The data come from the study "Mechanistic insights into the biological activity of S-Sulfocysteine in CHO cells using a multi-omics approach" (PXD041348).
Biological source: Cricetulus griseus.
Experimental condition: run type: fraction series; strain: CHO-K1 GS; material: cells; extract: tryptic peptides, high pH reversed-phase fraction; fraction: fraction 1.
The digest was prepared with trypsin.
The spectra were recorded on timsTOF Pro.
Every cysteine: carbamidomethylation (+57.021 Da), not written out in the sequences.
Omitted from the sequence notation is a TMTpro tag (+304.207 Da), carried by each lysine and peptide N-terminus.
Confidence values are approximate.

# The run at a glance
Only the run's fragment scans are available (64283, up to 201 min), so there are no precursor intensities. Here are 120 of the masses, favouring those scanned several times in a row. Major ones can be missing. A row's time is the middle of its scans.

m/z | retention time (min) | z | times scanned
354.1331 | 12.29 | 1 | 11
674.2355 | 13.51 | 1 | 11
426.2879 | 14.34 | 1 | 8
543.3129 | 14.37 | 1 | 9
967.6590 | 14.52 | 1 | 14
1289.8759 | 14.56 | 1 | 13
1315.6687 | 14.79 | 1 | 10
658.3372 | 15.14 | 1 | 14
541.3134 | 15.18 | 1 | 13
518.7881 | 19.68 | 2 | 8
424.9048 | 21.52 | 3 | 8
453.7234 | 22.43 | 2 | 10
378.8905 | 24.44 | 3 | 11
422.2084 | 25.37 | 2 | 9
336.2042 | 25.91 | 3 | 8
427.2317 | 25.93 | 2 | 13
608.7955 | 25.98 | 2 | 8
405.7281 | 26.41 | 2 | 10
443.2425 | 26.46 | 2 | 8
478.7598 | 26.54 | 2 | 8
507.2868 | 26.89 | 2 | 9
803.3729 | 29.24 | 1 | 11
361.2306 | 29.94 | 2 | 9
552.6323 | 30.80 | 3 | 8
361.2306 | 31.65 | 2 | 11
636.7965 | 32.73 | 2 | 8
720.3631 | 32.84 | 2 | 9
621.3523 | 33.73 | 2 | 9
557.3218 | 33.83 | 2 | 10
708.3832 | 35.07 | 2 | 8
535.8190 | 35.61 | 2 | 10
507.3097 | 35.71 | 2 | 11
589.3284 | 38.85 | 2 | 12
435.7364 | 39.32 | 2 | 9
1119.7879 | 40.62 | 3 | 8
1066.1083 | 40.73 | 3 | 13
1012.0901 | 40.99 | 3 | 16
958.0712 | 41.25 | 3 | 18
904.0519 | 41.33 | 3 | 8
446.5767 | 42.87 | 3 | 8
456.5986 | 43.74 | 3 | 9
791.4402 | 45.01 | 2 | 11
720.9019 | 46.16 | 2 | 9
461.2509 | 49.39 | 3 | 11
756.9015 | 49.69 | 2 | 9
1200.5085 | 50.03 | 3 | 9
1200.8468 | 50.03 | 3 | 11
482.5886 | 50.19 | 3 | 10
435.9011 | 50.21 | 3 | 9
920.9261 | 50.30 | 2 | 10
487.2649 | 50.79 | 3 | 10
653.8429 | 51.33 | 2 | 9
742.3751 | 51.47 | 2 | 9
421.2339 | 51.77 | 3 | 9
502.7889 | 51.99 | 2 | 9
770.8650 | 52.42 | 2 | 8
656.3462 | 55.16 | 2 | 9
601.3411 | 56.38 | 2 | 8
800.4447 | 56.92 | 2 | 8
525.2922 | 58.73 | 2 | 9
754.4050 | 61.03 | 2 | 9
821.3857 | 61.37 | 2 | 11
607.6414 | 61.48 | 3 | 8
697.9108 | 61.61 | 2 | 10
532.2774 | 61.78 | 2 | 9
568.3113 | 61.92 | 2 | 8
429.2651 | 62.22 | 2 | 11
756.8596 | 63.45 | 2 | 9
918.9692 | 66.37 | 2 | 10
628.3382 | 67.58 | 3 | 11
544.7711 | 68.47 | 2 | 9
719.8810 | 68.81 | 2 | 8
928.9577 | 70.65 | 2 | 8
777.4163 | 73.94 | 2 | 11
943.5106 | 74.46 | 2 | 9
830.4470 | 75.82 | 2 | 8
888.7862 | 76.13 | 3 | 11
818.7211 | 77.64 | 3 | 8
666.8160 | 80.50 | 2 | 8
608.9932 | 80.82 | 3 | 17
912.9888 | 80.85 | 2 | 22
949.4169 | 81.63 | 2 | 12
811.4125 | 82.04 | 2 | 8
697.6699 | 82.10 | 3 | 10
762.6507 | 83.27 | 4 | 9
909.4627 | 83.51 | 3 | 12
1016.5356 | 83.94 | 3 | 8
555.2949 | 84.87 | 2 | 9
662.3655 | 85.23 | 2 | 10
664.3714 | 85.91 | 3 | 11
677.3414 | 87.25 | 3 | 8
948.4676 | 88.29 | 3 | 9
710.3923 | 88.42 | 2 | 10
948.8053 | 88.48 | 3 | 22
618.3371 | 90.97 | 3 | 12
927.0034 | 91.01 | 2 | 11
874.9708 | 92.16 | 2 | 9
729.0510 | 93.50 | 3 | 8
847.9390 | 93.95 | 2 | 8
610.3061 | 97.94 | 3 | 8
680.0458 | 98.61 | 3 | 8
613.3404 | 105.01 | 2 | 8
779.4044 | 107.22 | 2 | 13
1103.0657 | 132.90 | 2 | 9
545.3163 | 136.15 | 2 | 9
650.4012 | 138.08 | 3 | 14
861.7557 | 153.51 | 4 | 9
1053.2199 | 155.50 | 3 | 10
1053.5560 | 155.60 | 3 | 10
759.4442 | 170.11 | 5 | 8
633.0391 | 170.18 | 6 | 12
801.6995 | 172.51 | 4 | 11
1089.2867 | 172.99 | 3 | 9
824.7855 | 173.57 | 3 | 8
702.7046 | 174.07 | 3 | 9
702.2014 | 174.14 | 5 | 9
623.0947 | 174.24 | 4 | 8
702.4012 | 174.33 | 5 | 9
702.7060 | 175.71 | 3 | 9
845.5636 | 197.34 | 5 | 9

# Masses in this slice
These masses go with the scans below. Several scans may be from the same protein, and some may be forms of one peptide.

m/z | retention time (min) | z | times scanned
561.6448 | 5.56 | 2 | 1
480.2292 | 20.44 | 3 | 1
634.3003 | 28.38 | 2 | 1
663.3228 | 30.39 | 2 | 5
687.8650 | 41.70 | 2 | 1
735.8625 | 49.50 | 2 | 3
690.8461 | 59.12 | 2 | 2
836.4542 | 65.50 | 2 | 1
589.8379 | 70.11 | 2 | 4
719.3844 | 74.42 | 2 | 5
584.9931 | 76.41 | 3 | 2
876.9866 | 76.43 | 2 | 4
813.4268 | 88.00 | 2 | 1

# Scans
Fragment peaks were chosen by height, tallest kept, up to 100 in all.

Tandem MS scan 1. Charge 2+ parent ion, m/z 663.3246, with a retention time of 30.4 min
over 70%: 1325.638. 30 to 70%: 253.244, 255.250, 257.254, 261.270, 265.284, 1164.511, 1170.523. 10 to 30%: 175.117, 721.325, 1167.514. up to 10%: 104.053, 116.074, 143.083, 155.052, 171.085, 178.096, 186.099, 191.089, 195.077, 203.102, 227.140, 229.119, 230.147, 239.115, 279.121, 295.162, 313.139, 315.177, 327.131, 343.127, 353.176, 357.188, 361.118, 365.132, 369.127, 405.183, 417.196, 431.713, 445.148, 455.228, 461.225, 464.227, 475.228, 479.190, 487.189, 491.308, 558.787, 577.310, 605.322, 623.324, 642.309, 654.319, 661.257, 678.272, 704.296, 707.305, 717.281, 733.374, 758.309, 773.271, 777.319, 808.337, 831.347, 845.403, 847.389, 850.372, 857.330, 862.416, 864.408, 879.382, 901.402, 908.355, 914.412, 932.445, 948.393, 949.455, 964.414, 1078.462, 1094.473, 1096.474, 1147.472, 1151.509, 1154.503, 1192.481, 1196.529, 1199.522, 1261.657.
Proposed sequence: GNEQESMAR (0.90)
From: Signal recognition particle 54 kDa protein (Srp54, A0A9J7JYH7)
Fragment matches: 1325.638 precursor | 175.117 y1 | 721.325 y6 | 733.374 b4 | 605.322 b3 | 949.455 b6 | 654.319 precursor-H2O++ | 850.372 y7 | 704.296 y6-NH3 | 464.227 y4 | 104.053 imm. M | 862.416 b5 | 932.445 b6-NH3 | 845.403 b5-NH3 | 964.414 y8

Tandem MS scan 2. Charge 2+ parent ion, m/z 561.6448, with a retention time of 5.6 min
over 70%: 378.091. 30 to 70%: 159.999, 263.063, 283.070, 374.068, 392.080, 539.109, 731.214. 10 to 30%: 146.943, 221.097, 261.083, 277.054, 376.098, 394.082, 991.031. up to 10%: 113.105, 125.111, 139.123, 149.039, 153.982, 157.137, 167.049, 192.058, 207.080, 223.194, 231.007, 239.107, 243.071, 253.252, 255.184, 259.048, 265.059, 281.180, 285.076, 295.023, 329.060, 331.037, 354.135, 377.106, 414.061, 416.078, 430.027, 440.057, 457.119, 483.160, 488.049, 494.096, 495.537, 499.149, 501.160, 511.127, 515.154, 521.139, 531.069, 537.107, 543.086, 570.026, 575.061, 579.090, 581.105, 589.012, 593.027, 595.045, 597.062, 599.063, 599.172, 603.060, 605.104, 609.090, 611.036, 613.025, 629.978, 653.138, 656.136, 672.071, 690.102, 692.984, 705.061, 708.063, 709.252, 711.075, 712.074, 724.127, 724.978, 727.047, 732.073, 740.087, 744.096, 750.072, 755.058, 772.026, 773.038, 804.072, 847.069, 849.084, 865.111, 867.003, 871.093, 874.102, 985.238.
Proposed sequence: no reliable match

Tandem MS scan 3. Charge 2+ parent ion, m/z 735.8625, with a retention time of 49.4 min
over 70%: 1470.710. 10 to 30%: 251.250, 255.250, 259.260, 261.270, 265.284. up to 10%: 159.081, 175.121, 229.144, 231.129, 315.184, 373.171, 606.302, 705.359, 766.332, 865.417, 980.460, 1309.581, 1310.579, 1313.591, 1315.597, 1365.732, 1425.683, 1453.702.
Proposed sequence: GEDCLTSQTR (0.90)
From: DnaJ homolog subfamily C member 10 (H671_6g15452, A0A061HZF8)
Fragment matches: 1470.710 precursor | 175.121 y1 | 865.417 y7 | 766.332 b4 | 606.302 b3 | 980.460 b6

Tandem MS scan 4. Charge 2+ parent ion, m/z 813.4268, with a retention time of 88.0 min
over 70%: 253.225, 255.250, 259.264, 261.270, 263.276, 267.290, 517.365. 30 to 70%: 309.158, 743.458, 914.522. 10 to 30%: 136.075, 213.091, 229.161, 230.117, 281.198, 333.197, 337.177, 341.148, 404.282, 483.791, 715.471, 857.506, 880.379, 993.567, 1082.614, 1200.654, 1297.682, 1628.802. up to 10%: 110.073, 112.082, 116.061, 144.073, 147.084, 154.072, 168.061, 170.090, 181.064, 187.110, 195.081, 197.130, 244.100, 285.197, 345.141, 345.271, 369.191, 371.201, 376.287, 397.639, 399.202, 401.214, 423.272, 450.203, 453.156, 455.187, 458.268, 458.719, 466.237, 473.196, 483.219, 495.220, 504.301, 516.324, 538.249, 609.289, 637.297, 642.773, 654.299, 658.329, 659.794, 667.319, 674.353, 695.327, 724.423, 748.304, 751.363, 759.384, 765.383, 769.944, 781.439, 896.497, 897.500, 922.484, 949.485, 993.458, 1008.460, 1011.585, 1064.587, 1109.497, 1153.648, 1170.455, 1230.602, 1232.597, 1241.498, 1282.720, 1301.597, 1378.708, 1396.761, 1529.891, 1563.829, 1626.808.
Proposed sequence: VIPENGPAAQDPN (0.99)
From: 2-oxoglutarate dehydrogenase complex component E1 (H671_1g1694, A0A061IPE2)
Fragment matches: 517.365 b2 | 914.522 b6 | 743.458 b4 | 857.506 b5 | 230.117 y2 | 404.282 b1 | 993.567 b7-H2O | 213.091 y2-NH3 | 1082.614 b8 | 715.471 a4 | 897.500 b6-NH3 | 345.141 y3 | 483.219 internal PAAQD | 1378.708 b11-H2O | 1153.648 b9 | 473.196 y4 | 1109.497 y11 | 455.187 y4-H2O | 1064.587 b8-H2O | 1396.761 b11 | 495.220 internal PENGP | 1011.585 b7 | 376.287 a1

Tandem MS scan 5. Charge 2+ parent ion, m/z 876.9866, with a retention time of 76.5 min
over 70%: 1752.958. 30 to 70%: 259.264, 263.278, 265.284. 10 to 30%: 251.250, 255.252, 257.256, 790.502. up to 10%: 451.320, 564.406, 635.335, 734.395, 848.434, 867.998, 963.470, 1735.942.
Proposed sequence: SENVNDPELK (0.90)
From: DnaJ homolog subfamily C member 10 (H671_6g15452, A0A061HZF8)
Fragment matches: 1752.958 precursor | 790.502 y4 | 963.470 b6 | 451.320 y1 | 564.406 y2 | 635.335 b3 | 734.395 b4 | 848.434 b5

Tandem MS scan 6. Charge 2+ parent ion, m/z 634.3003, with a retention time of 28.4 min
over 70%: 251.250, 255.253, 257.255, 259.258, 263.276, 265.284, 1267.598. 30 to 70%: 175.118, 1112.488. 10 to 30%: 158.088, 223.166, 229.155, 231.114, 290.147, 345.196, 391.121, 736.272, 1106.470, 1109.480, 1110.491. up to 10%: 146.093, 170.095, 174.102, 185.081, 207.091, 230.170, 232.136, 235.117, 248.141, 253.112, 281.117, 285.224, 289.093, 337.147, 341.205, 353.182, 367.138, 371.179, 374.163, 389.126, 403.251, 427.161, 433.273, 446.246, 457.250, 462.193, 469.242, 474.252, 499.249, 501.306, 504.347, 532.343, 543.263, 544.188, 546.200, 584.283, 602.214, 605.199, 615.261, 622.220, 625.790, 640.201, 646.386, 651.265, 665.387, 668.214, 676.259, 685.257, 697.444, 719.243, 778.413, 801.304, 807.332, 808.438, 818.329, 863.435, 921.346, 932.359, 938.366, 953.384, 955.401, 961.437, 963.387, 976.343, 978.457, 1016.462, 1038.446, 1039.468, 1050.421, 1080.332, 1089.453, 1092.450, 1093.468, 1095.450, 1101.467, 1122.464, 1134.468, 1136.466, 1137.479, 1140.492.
Proposed sequence: GAVNCGDDR (0.85)
From: DnaJ homolog subfamily C member 10 (H671_6g15452, A0A061HZF8)
Fragment matches: 1267.598 precursor | 175.118 y1 | 290.147 y2 | 736.272 y6 | 978.457 b7 | 433.273 b2 | 646.386 b4 | 532.343 b3 | 719.243 y6-NH3 | 622.220 y5 | 605.199 y5-NH3 | 625.790 precursor-NH3++ | 863.435 b6 | 504.347 a3 | 462.193 y4 | 961.437 b7-NH3

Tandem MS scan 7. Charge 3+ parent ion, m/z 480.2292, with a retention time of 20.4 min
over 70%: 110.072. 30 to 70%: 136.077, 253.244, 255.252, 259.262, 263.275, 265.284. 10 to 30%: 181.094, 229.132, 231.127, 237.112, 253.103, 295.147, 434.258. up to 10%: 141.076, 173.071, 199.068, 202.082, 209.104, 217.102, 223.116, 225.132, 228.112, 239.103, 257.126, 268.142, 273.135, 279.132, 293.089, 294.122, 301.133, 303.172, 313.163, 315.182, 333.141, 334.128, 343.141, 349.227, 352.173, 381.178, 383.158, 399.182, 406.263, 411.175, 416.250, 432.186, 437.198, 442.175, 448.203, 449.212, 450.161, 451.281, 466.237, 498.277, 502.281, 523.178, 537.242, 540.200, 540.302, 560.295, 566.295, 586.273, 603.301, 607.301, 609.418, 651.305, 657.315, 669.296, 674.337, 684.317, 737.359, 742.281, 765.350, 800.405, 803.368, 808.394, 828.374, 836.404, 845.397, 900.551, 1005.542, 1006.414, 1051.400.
Proposed sequence: ECGNAHYQR (0.99)
From: peptidylprolyl isomerase (Fkbp8, G3H495)
Fragment matches: 110.072 imm. H | 136.077 imm. Y | 434.258 b1 | 603.301 y4 | 466.237 y3 | 406.263 a1 | 566.295 a2 | 651.305 b3 | 586.273 y4-NH3 | 737.359 a4 | 449.212 y3-NH3 | 674.337 y5 | 765.350 b4 | 828.374 y7-NH3 | 845.397 y7 | 808.394 a5 | 303.172 y2 | 836.404 b5 | 657.315 y5-NH3

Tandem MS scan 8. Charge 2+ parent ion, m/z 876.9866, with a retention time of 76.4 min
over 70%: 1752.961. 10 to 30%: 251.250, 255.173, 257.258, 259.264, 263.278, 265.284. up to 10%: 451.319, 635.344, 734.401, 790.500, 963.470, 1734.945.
The same precursor as scan 5 and at about the same time. Shared peaks include scan 5's b4, b6, y1 and y4.
Proposed sequence: SENVNDPELK (0.90)
From: DnaJ homolog subfamily C member 10 (H671_6g15452, A0A061HZF8)
Fragment matches: 1752.961 precursor | 790.500 y4 | 963.470 b6 | 734.401 b4 | 451.319 y1

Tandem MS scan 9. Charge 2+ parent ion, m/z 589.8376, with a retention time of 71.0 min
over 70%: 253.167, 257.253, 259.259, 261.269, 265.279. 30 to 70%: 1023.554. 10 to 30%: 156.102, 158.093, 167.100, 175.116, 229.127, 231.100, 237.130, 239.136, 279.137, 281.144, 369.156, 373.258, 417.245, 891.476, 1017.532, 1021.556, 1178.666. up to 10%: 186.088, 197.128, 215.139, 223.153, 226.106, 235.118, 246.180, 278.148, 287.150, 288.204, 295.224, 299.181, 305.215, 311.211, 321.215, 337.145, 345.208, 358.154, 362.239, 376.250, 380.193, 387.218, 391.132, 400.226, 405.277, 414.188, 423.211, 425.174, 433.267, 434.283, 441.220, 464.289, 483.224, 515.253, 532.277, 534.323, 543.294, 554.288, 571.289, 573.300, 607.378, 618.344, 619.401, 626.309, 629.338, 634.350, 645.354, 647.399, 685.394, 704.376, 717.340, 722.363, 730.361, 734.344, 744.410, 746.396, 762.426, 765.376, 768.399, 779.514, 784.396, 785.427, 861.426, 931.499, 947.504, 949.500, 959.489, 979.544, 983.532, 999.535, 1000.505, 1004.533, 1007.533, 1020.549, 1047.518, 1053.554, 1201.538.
Proposed sequence: QTLDELR (0.45); alternatively QTLDEIR (0.45)
Leucine and isoleucine cannot be told apart here.
From: S1 RNA-binding domain-containing protein 1 (Srbd1, A0A9J7GYE9)
Fragment matches (first sequence): 175.116 y1 | 158.093 y1-NH3 | 1178.666 precursor | 417.245 y3 | 891.476 b5 | 762.426 b4 | 288.204 y2 | 433.267 b1 | 534.323 b2 | 746.396 y6 | 405.277 a1 | 515.253 y4-NH3 | 532.277 y4 | 647.399 b3 | 645.354 y5 | 744.410 b4-H2O | 400.226 y3-NH3 | 619.401 a3 | 305.215 cleaved tag

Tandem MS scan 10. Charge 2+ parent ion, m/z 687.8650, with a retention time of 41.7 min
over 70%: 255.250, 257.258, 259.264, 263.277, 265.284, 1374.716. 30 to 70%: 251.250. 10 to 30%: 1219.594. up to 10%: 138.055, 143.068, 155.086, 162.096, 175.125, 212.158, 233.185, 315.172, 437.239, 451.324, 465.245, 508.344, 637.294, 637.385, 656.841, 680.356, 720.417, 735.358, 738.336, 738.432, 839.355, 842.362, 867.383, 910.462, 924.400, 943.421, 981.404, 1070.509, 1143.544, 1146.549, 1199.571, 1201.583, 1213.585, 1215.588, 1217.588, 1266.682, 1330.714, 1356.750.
Proposed sequence: CGDTEGK (0.80)
From: 2-oxoglutarate dehydrogenase complex component E1 (H671_1g1694, A0A061IPE2), if the peptide is right
Fragment matches: 1374.716 precursor | 637.294 b3 | 738.432 y4 | 867.383 b5 | 910.462 y6 | 637.385 y3 | 508.344 y2 | 465.245 b1 | 924.400 b6 | 720.417 y4-H2O | 451.324 y1 | 738.336 b4

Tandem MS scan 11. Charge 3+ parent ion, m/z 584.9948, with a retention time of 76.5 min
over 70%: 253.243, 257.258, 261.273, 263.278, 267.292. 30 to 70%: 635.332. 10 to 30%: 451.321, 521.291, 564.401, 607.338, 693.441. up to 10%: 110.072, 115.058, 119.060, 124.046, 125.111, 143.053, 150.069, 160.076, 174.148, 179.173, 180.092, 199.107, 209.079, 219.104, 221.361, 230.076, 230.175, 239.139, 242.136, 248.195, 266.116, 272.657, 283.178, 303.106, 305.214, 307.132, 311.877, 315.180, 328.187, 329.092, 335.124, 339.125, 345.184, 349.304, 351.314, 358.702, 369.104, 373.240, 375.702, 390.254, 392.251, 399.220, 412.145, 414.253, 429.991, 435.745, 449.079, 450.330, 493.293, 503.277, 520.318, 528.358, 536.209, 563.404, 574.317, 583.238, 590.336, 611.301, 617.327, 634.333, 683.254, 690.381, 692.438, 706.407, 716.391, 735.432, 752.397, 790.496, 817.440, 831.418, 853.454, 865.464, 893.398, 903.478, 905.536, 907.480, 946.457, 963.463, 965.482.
The same neutral mass as scan 5, in a different charge state and at about the same time. The peaks in common include that scan's b3, b6, y1, y2 and y4.
Proposed sequence: SENVNDPELK (0.99)
From: DnaJ homolog subfamily C member 10 (H671_6g15452, A0A061HZF8)
Fragment matches: 635.332 b3 | 564.401 y2 | 521.291 b2 | 451.321 y1 | 693.441 y3 | 607.338 a3 | 790.496 y4 | 617.327 b3-H2O | 831.418 b5-NH3 | 946.457 b6-NH3 | 905.536 y5 | 493.293 a2 | 503.277 b2-H2O | 392.251 b1 | 305.214 cleaved tag | 716.391 b4-H2O | 963.463 b6

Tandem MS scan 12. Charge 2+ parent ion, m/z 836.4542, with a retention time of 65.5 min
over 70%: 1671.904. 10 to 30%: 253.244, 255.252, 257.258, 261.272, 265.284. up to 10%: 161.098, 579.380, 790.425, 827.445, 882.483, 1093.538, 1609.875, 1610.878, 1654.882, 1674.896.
Proposed sequence: QELDSTDGAK (0.60)
From: Signal recognition particle 54 kDa protein (Srp54, A0A9J7JYH7), if the peptide is right
Fragment matches: 1671.904 precursor | 790.425 b4 | 579.380 y3 | 882.483 y6 | 1093.538 b7 | 827.445 precursor-H2O++

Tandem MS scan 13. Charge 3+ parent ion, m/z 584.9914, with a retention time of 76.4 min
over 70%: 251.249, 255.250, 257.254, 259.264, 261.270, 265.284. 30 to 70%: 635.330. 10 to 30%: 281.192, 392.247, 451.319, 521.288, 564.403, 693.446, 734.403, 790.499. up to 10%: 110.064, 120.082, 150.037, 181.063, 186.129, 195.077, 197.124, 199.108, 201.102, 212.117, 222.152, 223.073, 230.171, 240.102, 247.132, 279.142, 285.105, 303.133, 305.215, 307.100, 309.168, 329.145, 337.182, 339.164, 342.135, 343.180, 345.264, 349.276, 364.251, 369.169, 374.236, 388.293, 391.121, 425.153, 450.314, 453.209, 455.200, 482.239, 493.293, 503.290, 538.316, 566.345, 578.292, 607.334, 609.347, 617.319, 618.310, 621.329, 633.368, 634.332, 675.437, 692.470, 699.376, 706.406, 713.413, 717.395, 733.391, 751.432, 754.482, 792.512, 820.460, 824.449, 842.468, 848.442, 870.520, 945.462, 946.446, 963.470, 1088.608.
Same neutral mass as scan 5, in a different charge state and at about the same time. Shared peaks include scan 5's b3, b4, b5, b6, y1, y2 and y4.
Proposed sequence: SENVNDPELK (0.99)
From: DnaJ homolog subfamily C member 10 (H671_6g15452, A0A061HZF8)
Fragment matches: 635.330 b3 | 451.319 y1 | 564.403 y2 | 521.288 b2 | 693.446 y3 | 790.499 y4 | 734.403 b4 | 392.247 b1 | 607.334 a3 | 706.406 a4 | 963.470 b6 | 493.293 a2 | 618.310 b3-NH3 | 675.437 y3-H2O | 946.446 b6-NH3 | 848.442 b5 | 305.215 cleaved tag | 617.319 b3-H2O | 945.462 b6-H2O | 329.145 internal VND | 364.251 a1

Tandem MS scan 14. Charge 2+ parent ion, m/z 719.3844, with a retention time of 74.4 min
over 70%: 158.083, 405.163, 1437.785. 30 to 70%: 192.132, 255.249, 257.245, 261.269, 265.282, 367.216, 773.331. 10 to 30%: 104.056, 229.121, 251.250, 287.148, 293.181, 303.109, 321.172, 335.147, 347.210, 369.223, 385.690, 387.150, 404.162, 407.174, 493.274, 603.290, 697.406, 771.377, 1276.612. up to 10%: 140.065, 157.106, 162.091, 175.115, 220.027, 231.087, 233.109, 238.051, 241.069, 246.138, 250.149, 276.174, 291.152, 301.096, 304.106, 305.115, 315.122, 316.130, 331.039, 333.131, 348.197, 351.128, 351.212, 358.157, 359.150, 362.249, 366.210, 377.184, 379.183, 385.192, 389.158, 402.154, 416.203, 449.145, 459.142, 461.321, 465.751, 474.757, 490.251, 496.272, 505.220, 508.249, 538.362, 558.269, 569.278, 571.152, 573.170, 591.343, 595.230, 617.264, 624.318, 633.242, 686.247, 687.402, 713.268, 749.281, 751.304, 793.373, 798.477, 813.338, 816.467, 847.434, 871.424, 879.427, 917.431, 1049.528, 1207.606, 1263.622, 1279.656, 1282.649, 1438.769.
Proposed sequence: GMEEQVAITR (0.90)
From: 2-oxoglutarate dehydrogenase complex component E1 (H671_1g1694, A0A061IPE2)
Fragment matches: 493.274 b2 | 816.467 y7 | 687.402 y6 | 879.427 b5 | 1049.528 b7

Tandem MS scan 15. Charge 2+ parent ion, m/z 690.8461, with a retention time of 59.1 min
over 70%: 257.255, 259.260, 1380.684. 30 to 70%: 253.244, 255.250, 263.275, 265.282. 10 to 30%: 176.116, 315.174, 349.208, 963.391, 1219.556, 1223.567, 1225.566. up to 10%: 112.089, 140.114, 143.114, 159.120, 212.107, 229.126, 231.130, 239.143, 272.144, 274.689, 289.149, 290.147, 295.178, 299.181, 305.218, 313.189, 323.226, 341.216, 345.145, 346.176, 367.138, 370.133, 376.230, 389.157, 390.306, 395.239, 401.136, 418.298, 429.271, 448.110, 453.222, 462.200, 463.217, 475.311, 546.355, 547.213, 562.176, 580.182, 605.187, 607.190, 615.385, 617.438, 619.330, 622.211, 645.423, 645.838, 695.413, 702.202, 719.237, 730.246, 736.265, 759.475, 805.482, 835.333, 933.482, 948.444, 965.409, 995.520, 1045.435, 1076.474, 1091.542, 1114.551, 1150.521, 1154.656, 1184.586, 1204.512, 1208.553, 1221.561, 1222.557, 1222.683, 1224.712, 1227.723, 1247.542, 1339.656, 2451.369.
Relative to scan 6, this peptide measures about 113.09 Da heavier. The peaks in common include scan 6's y2 and y6. Moved by the same mass: that scan's b2 to 546.355 (b3 here), b3 to 645.423 (b4 here), b7 to 1091.542 (b8 here).
Proposed sequence: IGAVNCGDDR (0.90)
From: DnaJ homolog subfamily C member 10 (H671_6g15452, A0A061HZF8)
Fragment matches: 1380.684 precursor | 963.391 y9 | 290.147 y2 | 418.298 b1 | 546.355 b3 | 390.306 a1 | 719.237 y6-NH3 | 645.423 b4 | 1091.542 b8 | 736.265 y6 | 835.333 y7

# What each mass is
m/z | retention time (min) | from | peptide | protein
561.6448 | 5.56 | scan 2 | not assigned | -
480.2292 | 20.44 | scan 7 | ECGNAHYQR | Fkbp8
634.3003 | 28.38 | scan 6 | GAVNCGDDR | DnaJ homolog subfamily C member 10 (A0A061HZF8)
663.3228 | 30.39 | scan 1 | GNEQESMAR | Srp54
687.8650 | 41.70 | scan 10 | CGDTEGK (uncertain) | 2-oxoglutarate dehydrogenase complex component E1 (A0A061IPE2), if the peptide is right
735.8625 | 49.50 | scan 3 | GEDCLTSQTR | DnaJ homolog subfamily C member 10 (A0A061HZF8)
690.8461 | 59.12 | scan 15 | IGAVNCGDDR | DnaJ homolog subfamily C member 10 (A0A061HZF8)
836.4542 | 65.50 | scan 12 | QELDSTDGAK (uncertain) | Srp54, if the peptide is right
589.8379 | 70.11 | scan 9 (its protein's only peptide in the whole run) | QTLDELR (I or L uncertain) | Srbd1 (rests on one peptide)
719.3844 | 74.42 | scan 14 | GMEEQVAITR | 2-oxoglutarate dehydrogenase complex component E1 (A0A061IPE2)
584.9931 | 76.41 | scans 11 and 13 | SENVNDPELK | DnaJ homolog subfamily C member 10 (A0A061HZF8)
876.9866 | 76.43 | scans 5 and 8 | SENVNDPELK | DnaJ homolog subfamily C member 10 (A0A061HZF8)
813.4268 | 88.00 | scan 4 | VIPENGPAAQDPN | 2-oxoglutarate dehydrogenase complex component E1 (A0A061IPE2)

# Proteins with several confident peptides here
- Scans 3, 5, 6, 8, 11, 13 and 15: 4 peptides of DnaJ homolog subfamily C member 10 (H671_6g15452, A0A061HZF8). These scans cover residues 181-190, 267-276 and 376-385 of its 838 residues.
- Scans 4 and 14: 2 peptides of 2-oxoglutarate dehydrogenase complex component E1 (H671_1g1694, A0A061IPE2). These scans cover residues 913-925 and 949-958 of its 1052 residues. Scan 10 may belong here too.